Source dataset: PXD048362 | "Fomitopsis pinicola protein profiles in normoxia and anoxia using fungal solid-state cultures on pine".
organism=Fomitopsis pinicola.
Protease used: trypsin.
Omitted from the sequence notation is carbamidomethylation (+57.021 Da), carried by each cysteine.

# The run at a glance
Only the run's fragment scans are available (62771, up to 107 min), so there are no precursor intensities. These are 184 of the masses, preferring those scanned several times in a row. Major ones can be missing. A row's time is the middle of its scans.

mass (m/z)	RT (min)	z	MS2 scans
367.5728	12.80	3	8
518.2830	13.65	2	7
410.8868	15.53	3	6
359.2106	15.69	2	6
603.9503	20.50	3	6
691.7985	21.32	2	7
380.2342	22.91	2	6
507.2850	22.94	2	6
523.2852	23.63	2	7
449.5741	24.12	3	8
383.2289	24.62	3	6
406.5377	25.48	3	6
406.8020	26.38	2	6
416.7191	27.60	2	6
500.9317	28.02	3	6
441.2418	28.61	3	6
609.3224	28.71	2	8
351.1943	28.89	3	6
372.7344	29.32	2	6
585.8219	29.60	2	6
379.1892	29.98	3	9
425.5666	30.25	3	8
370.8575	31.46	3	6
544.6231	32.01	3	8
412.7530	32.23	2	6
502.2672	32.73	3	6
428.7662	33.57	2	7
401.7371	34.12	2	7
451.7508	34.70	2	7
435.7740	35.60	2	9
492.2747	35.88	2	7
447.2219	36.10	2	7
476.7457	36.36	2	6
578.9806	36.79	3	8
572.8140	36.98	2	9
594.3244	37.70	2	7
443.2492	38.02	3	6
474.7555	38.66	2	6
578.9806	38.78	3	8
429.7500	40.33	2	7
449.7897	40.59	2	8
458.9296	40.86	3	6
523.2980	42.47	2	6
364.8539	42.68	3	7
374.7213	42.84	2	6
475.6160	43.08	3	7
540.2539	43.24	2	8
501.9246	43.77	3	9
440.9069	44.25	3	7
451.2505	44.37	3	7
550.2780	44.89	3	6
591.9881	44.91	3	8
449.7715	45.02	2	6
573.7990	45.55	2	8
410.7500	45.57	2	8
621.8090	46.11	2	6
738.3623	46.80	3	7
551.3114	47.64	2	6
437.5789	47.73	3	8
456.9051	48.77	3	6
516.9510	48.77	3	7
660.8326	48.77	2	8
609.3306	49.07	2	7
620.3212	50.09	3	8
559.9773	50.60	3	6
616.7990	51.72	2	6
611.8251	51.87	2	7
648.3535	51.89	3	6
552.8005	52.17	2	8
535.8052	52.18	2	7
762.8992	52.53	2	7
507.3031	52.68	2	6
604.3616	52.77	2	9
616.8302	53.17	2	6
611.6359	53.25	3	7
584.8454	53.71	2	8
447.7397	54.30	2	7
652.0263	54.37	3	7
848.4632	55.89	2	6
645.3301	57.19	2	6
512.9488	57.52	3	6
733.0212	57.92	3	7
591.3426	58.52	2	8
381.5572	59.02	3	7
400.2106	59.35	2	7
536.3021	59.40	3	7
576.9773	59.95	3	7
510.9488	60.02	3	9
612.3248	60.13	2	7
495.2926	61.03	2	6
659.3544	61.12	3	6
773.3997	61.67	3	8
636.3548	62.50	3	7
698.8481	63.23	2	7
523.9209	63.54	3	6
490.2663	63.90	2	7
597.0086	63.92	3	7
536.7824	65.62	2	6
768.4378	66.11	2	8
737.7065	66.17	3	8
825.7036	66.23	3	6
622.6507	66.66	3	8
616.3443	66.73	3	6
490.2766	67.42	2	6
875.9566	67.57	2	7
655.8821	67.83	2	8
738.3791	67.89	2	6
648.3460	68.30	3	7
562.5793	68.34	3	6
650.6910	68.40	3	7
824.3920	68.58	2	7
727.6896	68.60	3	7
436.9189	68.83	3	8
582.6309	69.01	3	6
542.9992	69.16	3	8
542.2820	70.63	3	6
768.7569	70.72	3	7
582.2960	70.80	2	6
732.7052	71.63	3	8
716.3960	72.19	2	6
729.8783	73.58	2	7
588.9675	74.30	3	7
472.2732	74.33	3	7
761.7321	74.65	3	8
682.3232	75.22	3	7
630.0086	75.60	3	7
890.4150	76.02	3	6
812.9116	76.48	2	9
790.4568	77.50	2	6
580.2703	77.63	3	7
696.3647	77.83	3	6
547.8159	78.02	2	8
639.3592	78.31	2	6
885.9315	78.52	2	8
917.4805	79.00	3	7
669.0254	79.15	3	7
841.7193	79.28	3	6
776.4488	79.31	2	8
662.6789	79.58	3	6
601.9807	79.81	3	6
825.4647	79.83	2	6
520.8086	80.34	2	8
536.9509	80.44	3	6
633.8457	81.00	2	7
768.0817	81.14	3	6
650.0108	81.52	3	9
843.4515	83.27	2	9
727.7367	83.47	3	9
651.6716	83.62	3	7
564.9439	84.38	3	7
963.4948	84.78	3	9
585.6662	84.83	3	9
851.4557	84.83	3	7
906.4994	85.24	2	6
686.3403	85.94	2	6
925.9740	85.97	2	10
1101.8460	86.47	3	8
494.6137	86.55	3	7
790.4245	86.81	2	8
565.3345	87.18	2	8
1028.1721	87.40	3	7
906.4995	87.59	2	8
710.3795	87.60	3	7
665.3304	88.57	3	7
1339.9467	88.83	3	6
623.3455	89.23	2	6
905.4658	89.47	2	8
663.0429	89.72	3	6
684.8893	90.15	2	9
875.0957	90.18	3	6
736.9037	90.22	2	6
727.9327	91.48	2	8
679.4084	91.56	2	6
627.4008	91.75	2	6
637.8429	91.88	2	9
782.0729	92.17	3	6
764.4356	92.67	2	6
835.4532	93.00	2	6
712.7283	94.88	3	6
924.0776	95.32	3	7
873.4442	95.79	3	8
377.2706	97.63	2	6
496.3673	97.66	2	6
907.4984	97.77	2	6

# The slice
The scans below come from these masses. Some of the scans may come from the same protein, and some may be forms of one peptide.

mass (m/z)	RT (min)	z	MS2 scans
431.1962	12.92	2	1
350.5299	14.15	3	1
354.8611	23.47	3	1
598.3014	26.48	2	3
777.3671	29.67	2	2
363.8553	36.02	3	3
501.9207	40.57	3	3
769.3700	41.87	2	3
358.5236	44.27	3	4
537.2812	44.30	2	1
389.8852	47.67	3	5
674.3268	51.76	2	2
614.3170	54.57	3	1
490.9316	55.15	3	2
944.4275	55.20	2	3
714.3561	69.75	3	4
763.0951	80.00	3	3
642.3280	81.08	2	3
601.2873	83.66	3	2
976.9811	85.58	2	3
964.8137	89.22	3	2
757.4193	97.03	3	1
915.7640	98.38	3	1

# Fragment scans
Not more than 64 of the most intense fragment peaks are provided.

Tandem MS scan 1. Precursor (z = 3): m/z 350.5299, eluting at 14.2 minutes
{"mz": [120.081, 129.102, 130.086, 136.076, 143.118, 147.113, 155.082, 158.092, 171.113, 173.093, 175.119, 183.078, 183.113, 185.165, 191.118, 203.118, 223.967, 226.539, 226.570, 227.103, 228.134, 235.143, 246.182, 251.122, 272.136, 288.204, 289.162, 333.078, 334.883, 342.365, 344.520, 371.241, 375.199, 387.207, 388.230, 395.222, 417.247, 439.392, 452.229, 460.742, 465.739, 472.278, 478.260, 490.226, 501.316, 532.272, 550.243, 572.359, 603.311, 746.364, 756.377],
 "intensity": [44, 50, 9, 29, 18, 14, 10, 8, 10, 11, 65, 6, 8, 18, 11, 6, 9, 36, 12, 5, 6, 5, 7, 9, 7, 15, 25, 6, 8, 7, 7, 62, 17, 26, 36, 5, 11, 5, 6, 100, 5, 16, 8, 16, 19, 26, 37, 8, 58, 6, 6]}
Assigned peaks: no ion series assigned
Candidate: unidentified

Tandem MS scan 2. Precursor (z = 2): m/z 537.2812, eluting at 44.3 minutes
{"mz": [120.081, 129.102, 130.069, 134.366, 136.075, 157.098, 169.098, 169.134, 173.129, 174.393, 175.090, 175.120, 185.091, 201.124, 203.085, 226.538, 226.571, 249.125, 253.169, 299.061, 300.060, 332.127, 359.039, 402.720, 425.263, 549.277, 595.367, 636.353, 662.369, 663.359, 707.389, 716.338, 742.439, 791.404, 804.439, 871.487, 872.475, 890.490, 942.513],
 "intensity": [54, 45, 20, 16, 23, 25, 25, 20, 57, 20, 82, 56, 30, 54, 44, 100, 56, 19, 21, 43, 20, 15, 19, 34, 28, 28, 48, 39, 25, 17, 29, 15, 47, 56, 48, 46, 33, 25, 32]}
Assigned peaks: {"y1 +R": 175.120, "y3 +LH": 425.263, "y5 +GI": 595.367, "y6 +F": 742.439, "y7 +E": 871.487, "y8 +A": 942.513, "b2 +MA": 203.085, "b3 +E": 332.127, "a2": 175.090, "imm(F)": 120.081}
Candidate: MAEFGILHR
Confidence: very strong, 99%
From: Probable threonine--tRNA ligase, cytoplasmic (FOMPIDRAFT_1026618, S8F2H6, Fomitopsis schrenkii)

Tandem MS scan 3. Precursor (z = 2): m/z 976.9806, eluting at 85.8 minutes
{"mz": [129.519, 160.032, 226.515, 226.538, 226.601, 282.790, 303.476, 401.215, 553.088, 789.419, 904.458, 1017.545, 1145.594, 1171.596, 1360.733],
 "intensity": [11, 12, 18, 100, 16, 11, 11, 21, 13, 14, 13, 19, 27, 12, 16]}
Assigned peaks: {"y3 +PER": 401.215, "y6 +FQL": 789.419, "y7 +D": 904.458, "y8 +L": 1017.545, "y9 +Q": 1145.594}
Candidate: SFQCATIQLDFQLPER
Confidence: strong, 90%
From: Probable threonine--tRNA ligase, cytoplasmic (FOMPIDRAFT_1026618, S8F2H6, Fomitopsis schrenkii)

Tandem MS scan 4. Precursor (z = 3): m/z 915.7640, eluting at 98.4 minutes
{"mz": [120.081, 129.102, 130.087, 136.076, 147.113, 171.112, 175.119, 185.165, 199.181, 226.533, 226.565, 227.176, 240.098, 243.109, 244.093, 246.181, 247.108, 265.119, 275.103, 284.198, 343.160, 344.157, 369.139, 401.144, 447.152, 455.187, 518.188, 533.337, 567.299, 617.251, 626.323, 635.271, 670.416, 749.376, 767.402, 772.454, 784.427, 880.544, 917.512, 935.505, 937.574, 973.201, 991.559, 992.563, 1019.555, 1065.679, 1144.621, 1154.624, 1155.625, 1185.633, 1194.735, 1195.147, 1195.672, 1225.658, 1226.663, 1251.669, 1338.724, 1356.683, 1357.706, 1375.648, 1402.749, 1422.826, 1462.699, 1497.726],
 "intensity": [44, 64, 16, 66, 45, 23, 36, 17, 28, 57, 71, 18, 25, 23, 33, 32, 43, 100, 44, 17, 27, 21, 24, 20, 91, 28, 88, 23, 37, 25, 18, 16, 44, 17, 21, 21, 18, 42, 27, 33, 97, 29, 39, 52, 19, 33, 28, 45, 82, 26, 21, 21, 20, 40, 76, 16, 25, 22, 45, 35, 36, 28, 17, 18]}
Assigned peaks: {"y1 +R": 175.119, "y5": 567.299, "y12": 1375.648, "y13 +S": 1462.699, "b2-H2O": 240.098, "b3-H2O": 369.139, "imm(F)": 120.081}
Candidate: EQELFFFNDLSPGSCFFLPHGTR
Confidence: weak, 60%
From: Probable threonine--tRNA ligase, cytoplasmic (FOMPIDRAFT_1026618, S8F2H6, Fomitopsis schrenkii), if the peptide is right

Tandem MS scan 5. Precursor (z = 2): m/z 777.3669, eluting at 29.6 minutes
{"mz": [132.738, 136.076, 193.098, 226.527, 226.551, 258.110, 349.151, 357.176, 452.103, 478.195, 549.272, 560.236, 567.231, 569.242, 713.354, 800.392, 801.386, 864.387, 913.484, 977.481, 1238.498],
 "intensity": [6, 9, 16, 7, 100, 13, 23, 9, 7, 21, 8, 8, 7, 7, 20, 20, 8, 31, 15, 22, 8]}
Assigned peaks: {"y8": 864.387, "y9 +I": 977.481, "b3 +GYQ": 349.151, "b4 +E": 478.195, "y7-CH4SO": 713.354, "y8-CH4SO": 800.392, "b5-NH3": 560.236, "a2": 193.098, "internal QEV": 357.176, "imm(Y)": 136.076}
Candidate: GYQEVISPNM[Oxidation]SNAK
Confidence: strong, 90%
From: Probable threonine--tRNA ligase, cytoplasmic (FOMPIDRAFT_1026618, S8F2H6, Fomitopsis schrenkii)

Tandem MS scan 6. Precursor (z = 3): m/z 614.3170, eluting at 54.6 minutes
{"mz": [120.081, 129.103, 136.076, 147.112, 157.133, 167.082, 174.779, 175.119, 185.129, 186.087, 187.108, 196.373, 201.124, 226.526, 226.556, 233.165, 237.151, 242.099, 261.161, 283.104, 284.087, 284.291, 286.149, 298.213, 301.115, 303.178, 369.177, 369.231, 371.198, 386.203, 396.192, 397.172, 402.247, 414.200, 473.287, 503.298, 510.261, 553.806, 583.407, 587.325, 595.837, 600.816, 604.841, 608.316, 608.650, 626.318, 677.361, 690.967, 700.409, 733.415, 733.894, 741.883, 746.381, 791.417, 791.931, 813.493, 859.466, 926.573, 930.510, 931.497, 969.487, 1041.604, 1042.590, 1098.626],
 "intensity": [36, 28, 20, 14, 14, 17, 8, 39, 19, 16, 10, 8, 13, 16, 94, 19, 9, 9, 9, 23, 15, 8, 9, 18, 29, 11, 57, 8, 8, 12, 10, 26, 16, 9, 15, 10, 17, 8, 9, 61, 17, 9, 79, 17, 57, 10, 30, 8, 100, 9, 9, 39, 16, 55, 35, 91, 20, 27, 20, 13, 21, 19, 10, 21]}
Assigned peaks: {"y1 +R": 175.119, "y3 +AR": 402.247, "y4 +A": 473.287, "y4(2+)": 237.151, "y10(2+)": 595.837, "y11(2+) +Y": 677.361, "y12(2+) +E": 741.883, "y13(2+) +V": 791.417, "y10-NH3(2+)": 587.325, "b2-H2O": 242.099, "precursor-H2O(3+)": 608.316, "precursor-NH3(3+)": 608.650, "imm(F)": 120.081, "imm(Y)": 136.076}
Candidate: QMVEYKEFLAEAARR
Confidence: strong, 90%
From: Probable threonine--tRNA ligase, cytoplasmic (FOMPIDRAFT_1026618, S8F2H6, Fomitopsis schrenkii)
Further peaks fit a co-eluting peptide: QGDILLNAVQR (2+, m/z 613.85): b2 186.087, b3 301.115, y2 303.178, y6 700.409, y7 813.493, y8 926.573, y9 1041.604, y10 1098.626

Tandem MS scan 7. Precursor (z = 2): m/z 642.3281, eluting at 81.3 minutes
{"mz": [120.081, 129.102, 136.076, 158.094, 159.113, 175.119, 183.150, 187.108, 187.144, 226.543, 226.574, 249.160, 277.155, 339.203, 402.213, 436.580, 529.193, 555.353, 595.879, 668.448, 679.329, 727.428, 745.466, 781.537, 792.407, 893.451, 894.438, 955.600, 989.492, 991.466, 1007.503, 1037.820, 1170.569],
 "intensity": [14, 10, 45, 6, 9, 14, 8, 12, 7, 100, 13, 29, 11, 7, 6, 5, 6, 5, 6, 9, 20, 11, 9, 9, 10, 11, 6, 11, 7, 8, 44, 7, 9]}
Assigned peaks: {"y1 +R": 175.119, "y5": 679.329, "y6 +L": 792.407, "y7 +T": 893.451, "y8 +N": 1007.503, "y9 +Y": 1170.569, "b2 +IY": 277.155, "y1-NH3": 158.094, "y3-NH3": 402.213, "y8-H2O": 989.492, "a2": 249.160, "imm(Y)": 136.076}
Candidate: IYNTLMELMR
Confidence: very strong, 99%
From: Probable threonine--tRNA ligase, cytoplasmic (FOMPIDRAFT_1026618, S8F2H6, Fomitopsis schrenkii)

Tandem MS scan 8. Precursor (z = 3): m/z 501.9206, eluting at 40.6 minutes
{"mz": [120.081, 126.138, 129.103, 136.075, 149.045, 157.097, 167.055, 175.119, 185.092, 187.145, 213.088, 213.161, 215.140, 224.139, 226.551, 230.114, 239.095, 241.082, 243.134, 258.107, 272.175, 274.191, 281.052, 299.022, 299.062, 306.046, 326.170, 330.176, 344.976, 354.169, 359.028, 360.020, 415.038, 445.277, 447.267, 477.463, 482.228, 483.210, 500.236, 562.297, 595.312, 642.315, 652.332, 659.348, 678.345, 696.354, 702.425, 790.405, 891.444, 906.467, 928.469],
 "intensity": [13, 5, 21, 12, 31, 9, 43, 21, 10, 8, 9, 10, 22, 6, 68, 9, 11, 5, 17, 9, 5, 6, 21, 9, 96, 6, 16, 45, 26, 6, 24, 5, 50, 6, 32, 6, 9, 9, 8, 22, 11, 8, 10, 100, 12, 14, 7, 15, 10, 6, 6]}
Assigned peaks: {"y1 +R": 175.119, "y4 +GSK": 447.267, "y4(2+)": 224.139, "y5 +D": 562.297, "y6 +P": 659.348, "y6(2+)": 330.176, "y8 +TM": 891.444, "b2 +QE": 258.107, "b4 +IE": 500.236, "y6-NH3": 642.315, "b2-NH3": 241.082, "b3-NH3": 354.169, "b4-H2O": 482.228, "b4-NH3": 483.210, "b5-H2O": 595.312, "b6-H2O": 696.354, "a2": 230.114}
Candidate: QEIEITMPDGSKR
Confidence: very strong, 99%
From: Probable threonine--tRNA ligase, cytoplasmic (FOMPIDRAFT_1026618, S8F2H6, Fomitopsis schrenkii)

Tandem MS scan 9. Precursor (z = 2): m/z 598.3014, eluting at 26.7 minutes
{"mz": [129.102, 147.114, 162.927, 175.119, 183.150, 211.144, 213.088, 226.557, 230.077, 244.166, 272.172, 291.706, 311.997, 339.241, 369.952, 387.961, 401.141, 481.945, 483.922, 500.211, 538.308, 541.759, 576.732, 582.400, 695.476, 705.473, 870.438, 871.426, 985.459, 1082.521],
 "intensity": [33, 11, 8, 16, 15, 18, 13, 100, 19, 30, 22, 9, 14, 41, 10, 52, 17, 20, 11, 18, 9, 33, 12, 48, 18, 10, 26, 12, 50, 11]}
Assigned peaks: {"y1 +R": 175.119, "y4 +TVY": 538.308, "y8": 870.438, "y9 +D": 985.459, "y10 +P": 1082.521, "y10(2+)": 541.759, "b2 +IP": 211.144, "a2": 183.150}
Candidate: IPDGSSTTVYR
Confidence: very strong, 99%
From: Probable threonine--tRNA ligase, cytoplasmic (FOMPIDRAFT_1026618, S8F2H6, Fomitopsis schrenkii)

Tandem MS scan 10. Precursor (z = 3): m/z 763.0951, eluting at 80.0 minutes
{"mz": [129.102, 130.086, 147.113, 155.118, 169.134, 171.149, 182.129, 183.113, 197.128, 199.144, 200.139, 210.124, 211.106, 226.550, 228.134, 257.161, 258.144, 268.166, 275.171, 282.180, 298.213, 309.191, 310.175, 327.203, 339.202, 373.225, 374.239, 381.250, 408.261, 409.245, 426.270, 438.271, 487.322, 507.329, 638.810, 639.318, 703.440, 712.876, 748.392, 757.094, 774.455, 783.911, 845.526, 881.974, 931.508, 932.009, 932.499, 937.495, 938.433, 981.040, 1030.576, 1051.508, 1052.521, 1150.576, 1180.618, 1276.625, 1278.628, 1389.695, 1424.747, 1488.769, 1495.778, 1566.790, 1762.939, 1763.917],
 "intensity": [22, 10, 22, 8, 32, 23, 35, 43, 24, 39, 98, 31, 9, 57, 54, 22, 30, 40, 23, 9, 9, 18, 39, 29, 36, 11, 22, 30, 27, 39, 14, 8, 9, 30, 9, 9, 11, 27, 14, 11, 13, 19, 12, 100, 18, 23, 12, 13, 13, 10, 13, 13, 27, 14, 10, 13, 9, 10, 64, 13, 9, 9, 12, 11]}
Assigned peaks: {"y1 +K": 147.113, "y2 +Q": 275.171, "y3 +V": 374.239, "y4 +I": 487.322, "y8": 937.495, "y9 +D": 1052.521, "y10 +K": 1180.618, "y12 +PF": 1424.747, "y12(2+)": 712.876, "y13 +A": 1495.778, "y13(2+)": 748.392, "y14(2+) +A": 783.911, "y16 +PV": 1762.939, "y16(2+)": 881.974, "y17(2+) +V": 931.508, "y18(2+) +V": 981.040, "y19(2+) +V": 1030.576, "b2 +QV": 228.134, "b3 +V": 327.203, "b4 +V": 426.270, "y1-H2O": 129.102, "y1-NH3": 130.086, "y2-H2O": 257.161, "y2-NH3": 258.144, "b2-H2O": 210.124, "b2-NH3": 211.106, "b3-H2O": 309.191, "b3-NH3": 310.175, "b4-H2O": 408.261, "b4-NH3": 409.245, "b5-H2O": 507.329, "b9-H2O": 845.526, "a2": 200.139, "precursor-H2O(3+)": 757.094, "internal VP-CO": 169.134, "internal VV-CO": 171.149, "internal VP": 197.128, "internal VV": 199.144, "internal PVA": 268.166, "internal VVV": 298.213, "internal PVAA": 339.202, "internal PFK": 373.225, "y17(2+) iso1": 932.009}
Candidate: QVVVVPVAAPFKDYASEIVQK
Confidence: very strong, 99%
From: Probable threonine--tRNA ligase, cytoplasmic (FOMPIDRAFT_1026618, S8F2H6, Fomitopsis schrenkii)

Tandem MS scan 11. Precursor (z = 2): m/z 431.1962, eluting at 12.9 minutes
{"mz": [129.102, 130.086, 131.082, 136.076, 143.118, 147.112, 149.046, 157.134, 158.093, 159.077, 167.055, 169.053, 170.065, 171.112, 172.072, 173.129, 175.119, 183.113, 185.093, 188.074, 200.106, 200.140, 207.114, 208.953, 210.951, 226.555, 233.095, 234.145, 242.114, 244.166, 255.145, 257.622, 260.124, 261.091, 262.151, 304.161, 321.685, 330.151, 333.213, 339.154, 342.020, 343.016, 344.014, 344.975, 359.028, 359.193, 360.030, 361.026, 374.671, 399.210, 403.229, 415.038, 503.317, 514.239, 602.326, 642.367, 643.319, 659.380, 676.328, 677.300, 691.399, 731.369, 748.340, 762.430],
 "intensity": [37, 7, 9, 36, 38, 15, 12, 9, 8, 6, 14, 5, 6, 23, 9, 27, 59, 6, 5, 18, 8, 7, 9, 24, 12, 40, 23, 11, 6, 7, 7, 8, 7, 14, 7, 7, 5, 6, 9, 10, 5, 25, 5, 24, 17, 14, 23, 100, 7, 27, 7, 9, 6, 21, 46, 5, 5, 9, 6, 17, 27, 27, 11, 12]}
Assigned peaks: {"y1 +R": 175.119, "y2 +S": 262.151, "y3 +H": 399.210, "y4 +D": 514.239, "y4(2+)": 257.622, "y5 +Y": 677.300, "y5(2+)": 339.154, "y6 +A": 748.340, "y6(2+)": 374.671, "b2 +[Acetyl]-AA": 185.093, "y1-NH3": 158.093, "imm(Y)": 136.076}
Candidate: [Acetyl]-AAYDHSR
Confidence: very strong, 99%
From: Uncharacterized protein (DAEQUDRAFT_606635, A0A165LJ10, Daedalea quercina)
Further peaks fit a co-eluting peptide: VASTAVVSK (2+, m/z 431.26): y1 147.112, b2 171.112, y2 234.145, y3 333.213, b4 359.193, y5 503.317, y7 691.399

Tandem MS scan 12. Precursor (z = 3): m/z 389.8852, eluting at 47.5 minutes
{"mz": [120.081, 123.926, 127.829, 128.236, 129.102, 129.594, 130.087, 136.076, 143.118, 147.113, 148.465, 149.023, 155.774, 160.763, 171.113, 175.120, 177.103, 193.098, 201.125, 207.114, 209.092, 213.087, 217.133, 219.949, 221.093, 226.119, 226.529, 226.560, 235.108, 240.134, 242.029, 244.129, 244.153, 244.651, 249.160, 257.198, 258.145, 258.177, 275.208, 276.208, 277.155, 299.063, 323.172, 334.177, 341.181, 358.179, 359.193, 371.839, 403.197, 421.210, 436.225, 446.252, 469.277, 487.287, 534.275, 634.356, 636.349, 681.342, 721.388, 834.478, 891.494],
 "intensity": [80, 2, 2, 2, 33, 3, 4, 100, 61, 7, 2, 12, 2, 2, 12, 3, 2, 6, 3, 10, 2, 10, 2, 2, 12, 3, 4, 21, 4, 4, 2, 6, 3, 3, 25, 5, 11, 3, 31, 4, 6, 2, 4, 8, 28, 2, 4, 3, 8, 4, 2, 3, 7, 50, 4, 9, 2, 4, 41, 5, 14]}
Assigned peaks: {"y1 +K": 147.113, "y2 +K": 275.208, "y4 +PD": 487.287, "y5 +F": 634.356, "y6 +S": 721.388, "y7 +I": 834.478, "y8 +G": 891.494, "y8(2+)": 446.252, "b2 +IY": 277.155, "b3 +G": 334.177, "y1-H2O": 129.102, "y1-NH3": 130.087, "y2-H2O": 257.198, "y2-NH3(2+)": 129.594, "y4-H2O": 469.277, "a2": 249.160, "internal GI-CO": 143.118, "internal GI": 171.113, "internal YG-CO": 193.098, "internal IS": 201.125, "internal SF-CO": 207.114, "internal PD": 213.087, "internal YG": 221.093, "internal SF": 235.108, "internal GIS-H2O": 240.134, "internal DK": 244.129, "internal GIS": 258.145, "internal PDK": 341.181, "internal YGIS": 421.210, "imm(F)": 120.081, "imm(Y)": 136.076}
Candidate: IYGISFPDKK
Confidence: very strong, 99%
From: Probable threonine--tRNA ligase, cytoplasmic (FOMPIDRAFT_1026618, S8F2H6, Fomitopsis schrenkii)

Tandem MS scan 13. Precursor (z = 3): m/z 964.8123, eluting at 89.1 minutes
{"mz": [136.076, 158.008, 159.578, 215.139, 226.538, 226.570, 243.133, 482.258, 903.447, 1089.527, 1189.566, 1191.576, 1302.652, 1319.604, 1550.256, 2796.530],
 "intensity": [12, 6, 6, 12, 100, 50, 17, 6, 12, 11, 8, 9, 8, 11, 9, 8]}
Assigned peaks: {"y8": 903.447, "y9 +W": 1089.527, "y11 +ET": 1319.604, "b2 +LE": 243.133, "b10": 1189.566, "b11 +L": 1302.652, "a2": 215.139, "imm(Y)": 136.076}
Candidate: LELSTRPDNYLGTIETWDEAEAQLK
Confidence: strong, 90%
From: Probable threonine--tRNA ligase, cytoplasmic (FOMPIDRAFT_1026618, S8F2H6, Fomitopsis schrenkii)

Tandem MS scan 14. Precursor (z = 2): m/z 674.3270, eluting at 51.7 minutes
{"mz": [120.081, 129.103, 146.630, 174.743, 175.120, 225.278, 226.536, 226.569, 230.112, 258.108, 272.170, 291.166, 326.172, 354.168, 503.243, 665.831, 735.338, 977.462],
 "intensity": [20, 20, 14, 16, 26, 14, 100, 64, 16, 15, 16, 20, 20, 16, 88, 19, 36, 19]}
Relative to scan 8, this peptide measures about 156.10 Da lighter. Shared peaks include that scan's b2. Shifted by that mass: that scan's y4 to 291.166 (y3 here), y6 to 503.243 (y5 here), y8 to 735.338 (y7 here).
Assigned peaks: {"y3 +GSK": 291.166, "y5 +PD": 503.243, "y7 +TM": 735.338, "y9 +EI": 977.462, "b2 +QE": 258.108, "y1-H2O": 129.103, "b3-NH3": 354.168, "a2": 230.112}
Candidate: QEIEITMPDGSK
Confidence: strong, 90%
From: Probable threonine--tRNA ligase, cytoplasmic (FOMPIDRAFT_1026618, S8F2H6, Fomitopsis schrenkii)

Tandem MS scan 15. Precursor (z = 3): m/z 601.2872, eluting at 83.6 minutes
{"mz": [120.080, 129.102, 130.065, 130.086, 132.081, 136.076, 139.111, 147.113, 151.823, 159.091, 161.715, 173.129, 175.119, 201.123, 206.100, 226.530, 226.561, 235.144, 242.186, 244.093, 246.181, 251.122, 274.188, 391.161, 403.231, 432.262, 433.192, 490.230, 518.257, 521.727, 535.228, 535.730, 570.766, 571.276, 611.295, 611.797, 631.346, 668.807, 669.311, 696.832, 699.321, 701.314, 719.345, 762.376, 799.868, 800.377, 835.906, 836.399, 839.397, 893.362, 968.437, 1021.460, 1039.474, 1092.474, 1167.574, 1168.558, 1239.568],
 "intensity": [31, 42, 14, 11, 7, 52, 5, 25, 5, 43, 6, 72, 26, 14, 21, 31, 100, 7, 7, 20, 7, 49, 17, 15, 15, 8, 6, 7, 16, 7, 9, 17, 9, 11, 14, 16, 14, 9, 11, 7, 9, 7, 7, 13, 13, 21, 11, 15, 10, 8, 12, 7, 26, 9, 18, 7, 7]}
Assigned peaks: {"y1 +K": 147.113, "y2 +V": 246.181, "y3 +W": 432.262, "y6 +YDE": 839.397, "y7 +E": 968.437, "y8 +A": 1039.474, "y9 +K": 1167.574, "y12(2+) +DQL": 762.376, "y13(2+) +F": 835.906, "y1-H2O": 129.102, "y1-NH3": 130.086, "y8-H2O": 1021.460, "a2": 251.122, "internal FDQ": 391.161, "imm(F)": 120.080, "imm(Y)": 136.076, "imm(W)": 159.091}
Candidate: MFDQLKAEYDEWVK
Confidence: very strong, 99%
From: Probable threonine--tRNA ligase, cytoplasmic (FOMPIDRAFT_1026618, S8F2H6, Fomitopsis schrenkii)

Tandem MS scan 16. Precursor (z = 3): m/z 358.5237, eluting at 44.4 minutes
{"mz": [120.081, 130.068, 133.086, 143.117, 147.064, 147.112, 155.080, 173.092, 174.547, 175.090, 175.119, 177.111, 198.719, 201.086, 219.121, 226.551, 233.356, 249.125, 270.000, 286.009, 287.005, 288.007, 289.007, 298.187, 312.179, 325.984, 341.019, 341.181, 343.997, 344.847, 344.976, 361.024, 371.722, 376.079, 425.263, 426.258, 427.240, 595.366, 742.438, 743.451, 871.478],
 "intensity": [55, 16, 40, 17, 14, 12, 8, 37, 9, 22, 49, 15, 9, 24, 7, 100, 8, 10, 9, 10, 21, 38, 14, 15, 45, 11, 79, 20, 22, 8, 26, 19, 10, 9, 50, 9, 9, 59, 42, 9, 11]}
Same neutral mass as scan 2, in a different charge state and at about the same time. Recurring here: that scan's y1, y3, y5, y6 and y7.
Assigned peaks: {"y1 +R": 175.119, "y2 +H": 312.179, "y3 +L": 425.263, "y5 +GI": 595.366, "y5(2+)": 298.187, "y6 +F": 742.438, "y6(2+)": 371.722, "y7 +E": 871.478, "y7-H2O(2+)": 427.240, "a2": 175.090, "imm(F)": 120.081}
Candidate: MAEFGILHR
Confidence: very strong, 99%
From: Probable threonine--tRNA ligase, cytoplasmic (FOMPIDRAFT_1026618, S8F2H6, Fomitopsis schrenkii)

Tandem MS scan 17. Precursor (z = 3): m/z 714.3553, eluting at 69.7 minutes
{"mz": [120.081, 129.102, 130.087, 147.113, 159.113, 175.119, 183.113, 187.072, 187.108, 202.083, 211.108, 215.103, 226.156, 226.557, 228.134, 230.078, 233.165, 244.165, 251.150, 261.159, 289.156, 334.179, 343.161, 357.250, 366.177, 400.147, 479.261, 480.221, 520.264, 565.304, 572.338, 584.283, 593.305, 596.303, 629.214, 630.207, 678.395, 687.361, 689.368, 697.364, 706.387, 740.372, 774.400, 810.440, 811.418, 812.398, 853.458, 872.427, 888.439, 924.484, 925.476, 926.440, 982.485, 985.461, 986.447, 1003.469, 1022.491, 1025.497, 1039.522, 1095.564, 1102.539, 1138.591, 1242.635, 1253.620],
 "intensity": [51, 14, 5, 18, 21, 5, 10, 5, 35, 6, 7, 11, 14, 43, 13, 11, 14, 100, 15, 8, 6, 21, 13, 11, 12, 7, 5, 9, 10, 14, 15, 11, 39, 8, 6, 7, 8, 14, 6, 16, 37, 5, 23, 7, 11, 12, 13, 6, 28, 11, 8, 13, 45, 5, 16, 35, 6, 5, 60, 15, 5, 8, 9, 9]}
Assigned peaks: {"y1 +K": 147.113, "y2 +P": 244.165, "y3 +L": 357.250, "y5 +NT": 572.338, "y6 +D": 687.361, "y7 +S": 774.400, "y8 +N": 888.439, "y9 +D": 1003.469, "y10 +V": 1102.539, "b2 +LN": 228.134, "b3 +D": 343.161, "b5 +LH": 593.305, "b6 +I": 706.387, "b7 +F": 853.458, "b9 +AD": 1039.522, "b9(2+)": 520.264, "b10 +V": 1138.591, "b11 +D": 1253.620, "y1-H2O": 129.102, "y1-NH3": 130.087, "y2-H2O": 226.156, "y9-H2O": 985.461, "y9-NH3": 986.447, "b2-NH3": 211.108, "b6-NH3": 689.368, "b9-NH3": 1022.491, "a6": 678.395, "internal AD": 187.072, "internal NS": 202.083, "internal DV": 215.103, "internal ND": 230.078, "internal IF-CO": 233.165, "internal LH": 251.150, "internal IF": 261.159, "internal DLH": 366.177, "internal DLHI": 479.261, "internal NDLH": 480.221, "imm(F)": 120.081}
Candidate: LNDLHIFADVDNSDNTLPK
Confidence: very strong, 99%
From: Probable threonine--tRNA ligase, cytoplasmic (FOMPIDRAFT_1026618, S8F2H6, Fomitopsis schrenkii)
Further peaks fit a co-eluting peptide: SVFLGDITSAYQK (2+, m/z 714.87): b2 187.108, b3 334.179, y5 596.303, y7 810.440, y9 982.485, y10 1095.564, y11 1242.635

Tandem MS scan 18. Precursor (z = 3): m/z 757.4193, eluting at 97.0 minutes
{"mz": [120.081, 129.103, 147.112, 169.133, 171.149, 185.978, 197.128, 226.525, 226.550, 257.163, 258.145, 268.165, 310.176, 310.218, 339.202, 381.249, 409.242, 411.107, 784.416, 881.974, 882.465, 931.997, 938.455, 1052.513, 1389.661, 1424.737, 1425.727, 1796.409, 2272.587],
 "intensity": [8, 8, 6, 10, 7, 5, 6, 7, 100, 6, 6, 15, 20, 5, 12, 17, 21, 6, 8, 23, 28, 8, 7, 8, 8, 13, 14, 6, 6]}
Against scan 10, this peptide measures about 17.03 Da lighter. Shared peaks include scan 10's y1, y9, y12 and y16(2+). Moved by the same mass: scan 10's b3 to 310.176, b4 to 409.242.
Assigned peaks: {"y1 +K": 147.112, "y9": 1052.513, "y12 +PFK": 1424.737, "y16(2+)": 881.974, "b3 +[Gln->pyro-Glu]-QVV": 310.176, "b4 +V": 409.242, "b15(2+)": 784.416, "y1-H2O": 129.103, "y2-NH3": 258.145, "a4": 381.249, "internal PVA": 268.165, "internal PVAA": 339.202, "imm(F)": 120.081}
Candidate: [Gln->pyro-Glu]-QVVVVPVAAPFKDYASEIVQK
Confidence: strong, 90%
From: Probable threonine--tRNA ligase, cytoplasmic (FOMPIDRAFT_1026618, S8F2H6, Fomitopsis schrenkii)

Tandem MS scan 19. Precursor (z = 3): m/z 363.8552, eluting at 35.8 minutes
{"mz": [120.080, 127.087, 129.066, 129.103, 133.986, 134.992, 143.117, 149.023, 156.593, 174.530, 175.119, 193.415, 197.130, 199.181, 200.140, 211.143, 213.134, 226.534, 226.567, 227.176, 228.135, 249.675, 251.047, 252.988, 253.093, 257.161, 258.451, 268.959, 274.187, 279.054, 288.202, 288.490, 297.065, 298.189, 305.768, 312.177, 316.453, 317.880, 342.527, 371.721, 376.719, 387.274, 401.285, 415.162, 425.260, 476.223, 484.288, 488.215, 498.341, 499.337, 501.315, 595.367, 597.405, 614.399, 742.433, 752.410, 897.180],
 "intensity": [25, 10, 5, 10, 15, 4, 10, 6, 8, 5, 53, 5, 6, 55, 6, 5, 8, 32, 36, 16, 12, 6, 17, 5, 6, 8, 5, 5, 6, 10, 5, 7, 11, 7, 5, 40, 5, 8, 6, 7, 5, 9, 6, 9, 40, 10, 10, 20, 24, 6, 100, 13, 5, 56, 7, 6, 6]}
Against scan 16, this peptide measures about 15.99 Da heavier. Shared peaks include scan 16's y1, y2, y3, y5, y5(2+), y6 and y6(2+).
Assigned peaks: {"y1 +R": 175.119, "y2 +H": 312.177, "y2(2+)": 156.593, "y3 +L": 425.260, "y3(2+)": 213.134, "y5 +GI": 595.367, "y5(2+)": 298.189, "y6 +F": 742.433, "y6(2+)": 371.721, "b5-CH4SO": 488.215, "imm(F)": 120.080}
Candidate: M[Oxidation]AEFGILHR
Confidence: very strong, 99%
From: Probable threonine--tRNA ligase, cytoplasmic (FOMPIDRAFT_1026618, S8F2H6, Fomitopsis schrenkii)

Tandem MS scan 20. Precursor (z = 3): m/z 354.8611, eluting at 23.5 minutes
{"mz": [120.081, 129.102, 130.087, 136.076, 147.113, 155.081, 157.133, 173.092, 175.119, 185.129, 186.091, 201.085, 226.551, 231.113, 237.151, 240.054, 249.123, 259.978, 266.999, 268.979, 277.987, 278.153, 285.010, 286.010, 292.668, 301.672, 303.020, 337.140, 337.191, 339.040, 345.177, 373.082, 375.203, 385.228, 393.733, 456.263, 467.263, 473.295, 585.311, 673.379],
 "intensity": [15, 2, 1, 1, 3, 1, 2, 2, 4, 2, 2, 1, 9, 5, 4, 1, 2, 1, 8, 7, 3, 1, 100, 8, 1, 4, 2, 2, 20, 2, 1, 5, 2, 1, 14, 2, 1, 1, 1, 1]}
Against scan 6, this peptide measures about 778.37 Da lighter. Shared peaks include that scan's y1, y4 and y4(2+).
Assigned peaks: {"y1 +R": 175.119, "y4 +AAR": 473.295, "y4(2+)": 237.151, "y5(2+) +E": 301.672, "y6 +A": 673.379, "y6(2+)": 337.191, "y7(2+) +L": 393.733, "y8(2+) +F": 467.263, "y3-NH3": 385.228, "y4-NH3": 456.263, "y5-NH3": 585.311, "y5-H2O(2+)": 292.668, "a2": 249.123, "imm(F)": 120.081}
Candidate: EFLAEAARR
Confidence: very strong, 99%
From: Probable threonine--tRNA ligase, cytoplasmic (FOMPIDRAFT_1026618, S8F2H6, Fomitopsis schrenkii)

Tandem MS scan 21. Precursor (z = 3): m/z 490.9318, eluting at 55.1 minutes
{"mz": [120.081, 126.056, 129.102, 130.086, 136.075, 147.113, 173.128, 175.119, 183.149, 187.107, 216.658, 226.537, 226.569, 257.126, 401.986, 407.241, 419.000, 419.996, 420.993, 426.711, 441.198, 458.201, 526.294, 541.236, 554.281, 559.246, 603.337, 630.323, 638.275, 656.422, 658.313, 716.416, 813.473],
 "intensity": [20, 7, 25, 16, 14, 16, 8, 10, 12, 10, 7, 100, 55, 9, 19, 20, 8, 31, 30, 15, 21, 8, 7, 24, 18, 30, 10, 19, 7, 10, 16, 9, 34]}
Assigned peaks: {"y1 +K": 147.113, "y5": 603.337, "y6 +L": 716.416, "y7 +P": 813.473, "y7(2+)": 407.241, "b4": 458.201, "b5 +T": 559.246, "b6 +V": 658.313, "y1-H2O": 129.102, "y1-NH3": 130.086, "b5-H2O": 541.236, "a6": 630.323, "internal PLDD": 441.198, "internal PLDDI": 554.281}
Candidate: GRDETVPLDDIIK
Confidence: very strong, 99%
From: Probable threonine--tRNA ligase, cytoplasmic (FOMPIDRAFT_1026618, S8F2H6, Fomitopsis schrenkii)

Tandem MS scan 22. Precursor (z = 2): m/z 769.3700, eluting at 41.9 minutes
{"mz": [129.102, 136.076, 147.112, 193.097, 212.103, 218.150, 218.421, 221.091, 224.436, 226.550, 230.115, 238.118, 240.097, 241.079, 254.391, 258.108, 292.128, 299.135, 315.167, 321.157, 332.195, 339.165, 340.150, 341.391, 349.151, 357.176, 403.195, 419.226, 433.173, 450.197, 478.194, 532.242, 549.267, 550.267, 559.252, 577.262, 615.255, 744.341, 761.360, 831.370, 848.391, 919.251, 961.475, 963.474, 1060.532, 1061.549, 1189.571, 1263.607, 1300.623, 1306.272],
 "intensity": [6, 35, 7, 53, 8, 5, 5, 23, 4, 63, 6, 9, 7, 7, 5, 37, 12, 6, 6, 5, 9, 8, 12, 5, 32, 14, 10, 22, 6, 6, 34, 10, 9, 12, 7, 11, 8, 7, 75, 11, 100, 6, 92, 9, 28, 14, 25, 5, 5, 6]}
Compared with scan 5, the neutral mass is about 15.99 Da lighter. Recurring here: that scan's b3 and b4. Shifted by that mass: scan 5's y8 to 848.391, y9 to 961.475.
Assigned peaks: {"y1 +K": 147.112, "y2 +A": 218.150, "y3 +N": 332.195, "y4 +S": 419.226, "y5 +M": 550.267, "y7 +PN": 761.360, "y8 +S": 848.391, "y9 +I": 961.475, "y10 +V": 1060.532, "y11 +E": 1189.571, "b2 +GY": 221.091, "b3 +Q": 349.151, "b4 +E": 478.194, "b5 +V": 577.262, "y1-H2O": 129.102, "y3-NH3": 315.167, "y7-NH3": 744.341, "y8-NH3": 831.370, "y12-NH3": 1300.623, "b5-H2O": 559.252, "a2": 193.097, "a3": 321.157, "a4": 450.197, "a5": 549.267, "internal PN": 212.103, "internal QE-CO": 230.115, "internal QE-H2O": 240.097, "internal QE": 258.108, "internal YQ": 292.128, "internal SPN": 299.135, "internal QEV-H2O": 339.165, "internal QEV": 357.176, "internal PNMSNA": 615.255, "imm(Y)": 136.076}
Candidate: GYQEVISPNMSNAK
Confidence: very strong, 99%
From: Probable threonine--tRNA ligase, cytoplasmic (FOMPIDRAFT_1026618, S8F2H6, Fomitopsis schrenkii)

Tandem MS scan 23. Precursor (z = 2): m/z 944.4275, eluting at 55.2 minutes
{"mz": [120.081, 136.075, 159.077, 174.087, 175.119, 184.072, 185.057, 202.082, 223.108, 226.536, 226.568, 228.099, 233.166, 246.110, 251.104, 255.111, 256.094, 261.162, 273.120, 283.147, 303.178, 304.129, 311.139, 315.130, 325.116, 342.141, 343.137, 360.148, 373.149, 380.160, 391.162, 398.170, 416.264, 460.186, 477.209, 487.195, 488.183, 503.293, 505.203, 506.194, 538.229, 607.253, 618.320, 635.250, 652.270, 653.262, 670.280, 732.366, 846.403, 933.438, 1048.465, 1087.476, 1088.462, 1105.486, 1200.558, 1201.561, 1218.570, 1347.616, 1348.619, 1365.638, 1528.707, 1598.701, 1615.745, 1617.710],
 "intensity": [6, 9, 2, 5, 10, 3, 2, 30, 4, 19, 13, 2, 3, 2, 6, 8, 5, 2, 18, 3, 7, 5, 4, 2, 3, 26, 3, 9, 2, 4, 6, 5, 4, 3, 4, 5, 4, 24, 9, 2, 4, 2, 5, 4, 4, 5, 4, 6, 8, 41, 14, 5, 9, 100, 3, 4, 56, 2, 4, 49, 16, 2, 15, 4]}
Assigned peaks: {"y1 +R": 175.119, "y2 +Q": 303.178, "y3 +L": 416.264, "y4 +S": 503.293, "y5 +D": 618.320, "y6 +N": 732.366, "y7 +N": 846.403, "y8 +S": 933.438, "y9 +D": 1048.465, "y10 +G": 1105.486, "y11 +L": 1218.570, "y12 +F": 1365.638, "y13 +Y": 1528.707, "y14 +S": 1615.745, "b2 +NS": 202.082, "b3 +A": 273.120, "b4 +S": 360.148, "b6 +YF": 670.280, "y10-H2O": 1087.476, "y10-NH3": 1088.462, "y11-H2O": 1200.558, "y12-H2O": 1347.616, "y12-NH3": 1348.619, "y14-NH3": 1598.701, "b2-H2O": 184.072, "b2-NH3": 185.057, "b3-H2O": 255.111, "b3-NH3": 256.094, "b4-H2O": 342.141, "b5-H2O": 505.203, "b5-NH3": 506.194, "b6-H2O": 652.270, "b6-NH3": 653.262, "a2": 174.087, "internal SA": 159.077, "internal SY-CO": 223.108, "internal SAS-H2O": 228.099, "internal FL-CO": 233.166, "internal SAS": 246.110, "internal SY": 251.104, "internal FL": 261.162, "internal YF": 311.139, "internal SYF-H2O": 380.160, "internal SYF": 398.170, "imm(F)": 120.081, "imm(Y)": 136.075, "y11-H2O iso1": 1201.561}
Candidate: NSASYFLGDSNNDSLQR
Confidence: very strong, 99%
From: Probable threonine--tRNA ligase, cytoplasmic (FOMPIDRAFT_1026618, S8F2H6, Fomitopsis schrenkii)

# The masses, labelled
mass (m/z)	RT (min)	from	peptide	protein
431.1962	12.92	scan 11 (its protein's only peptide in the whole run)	[Acetyl]-AAYDHSR	Uncharacterized protein (A0A165LJ10) (rests on one peptide)
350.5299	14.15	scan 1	unknown	-
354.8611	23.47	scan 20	EFLAEAARR	Probable threonine--tRNA ligase, cytoplasmic (S8F2H6)
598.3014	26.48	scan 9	IPDGSSTTVYR	Probable threonine--tRNA ligase, cytoplasmic (S8F2H6)
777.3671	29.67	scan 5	GYQEVISPNM[Oxidation]SNAK	Probable threonine--tRNA ligase, cytoplasmic (S8F2H6)
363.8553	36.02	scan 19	M[Oxidation]AEFGILHR	Probable threonine--tRNA ligase, cytoplasmic (S8F2H6)
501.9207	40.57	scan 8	QEIEITMPDGSKR	Probable threonine--tRNA ligase, cytoplasmic (S8F2H6)
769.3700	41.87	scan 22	GYQEVISPNMSNAK	Probable threonine--tRNA ligase, cytoplasmic (S8F2H6)
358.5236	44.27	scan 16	MAEFGILHR	Probable threonine--tRNA ligase, cytoplasmic (S8F2H6)
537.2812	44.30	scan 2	MAEFGILHR	Probable threonine--tRNA ligase, cytoplasmic (S8F2H6)
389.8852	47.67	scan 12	IYGISFPDKK	Probable threonine--tRNA ligase, cytoplasmic (S8F2H6)
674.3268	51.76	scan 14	QEIEITMPDGSK	Probable threonine--tRNA ligase, cytoplasmic (S8F2H6)
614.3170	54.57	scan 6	QMVEYKEFLAEAARR	Probable threonine--tRNA ligase, cytoplasmic (S8F2H6)
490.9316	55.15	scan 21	GRDETVPLDDIIK	Probable threonine--tRNA ligase, cytoplasmic (S8F2H6)
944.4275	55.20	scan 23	NSASYFLGDSNNDSLQR	Probable threonine--tRNA ligase, cytoplasmic (S8F2H6)
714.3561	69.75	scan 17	LNDLHIFADVDNSDNTLPK	Probable threonine--tRNA ligase, cytoplasmic (S8F2H6)
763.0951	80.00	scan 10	QVVVVPVAAPFKDYASEIVQK	Probable threonine--tRNA ligase, cytoplasmic (S8F2H6)
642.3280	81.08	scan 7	IYNTLMELMR	Probable threonine--tRNA ligase, cytoplasmic (S8F2H6)
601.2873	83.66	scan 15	MFDQLKAEYDEWVK	Probable threonine--tRNA ligase, cytoplasmic (S8F2H6)
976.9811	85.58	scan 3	SFQCATIQLDFQLPER	Probable threonine--tRNA ligase, cytoplasmic (S8F2H6)
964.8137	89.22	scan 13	LELSTRPDNYLGTIETWDEAEAQLK	Probable threonine--tRNA ligase, cytoplasmic (S8F2H6)
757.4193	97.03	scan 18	[Gln->pyro-Glu]-QVVVVPVAAPFKDYASEIVQK	Probable threonine--tRNA ligase, cytoplasmic (S8F2H6)
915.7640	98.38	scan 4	EQELFFFNDLSPGSCFFLPHGTR (uncertain)	Probable threonine--tRNA ligase, cytoplasmic (S8F2H6), if the peptide is right

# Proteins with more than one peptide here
- Scans 2, 3, 5, 6, 7, 8, 9, 10, 12, 13, 14, 15, 16, 17, 18, 19, 20, 21, 22 and 23: 16 peptides of Probable threonine--tRNA ligase, cytoplasmic (FOMPIDRAFT_1026618, S8F2H6, Fomitopsis schrenkii). These scans cover residues 60-73, 78-90, 241-251, 278-319, 350-359, 366-379, 432-440, 494-518, 554-569, 623-662 and 700-712 of its 728 residues. Scan 4 may belong here too.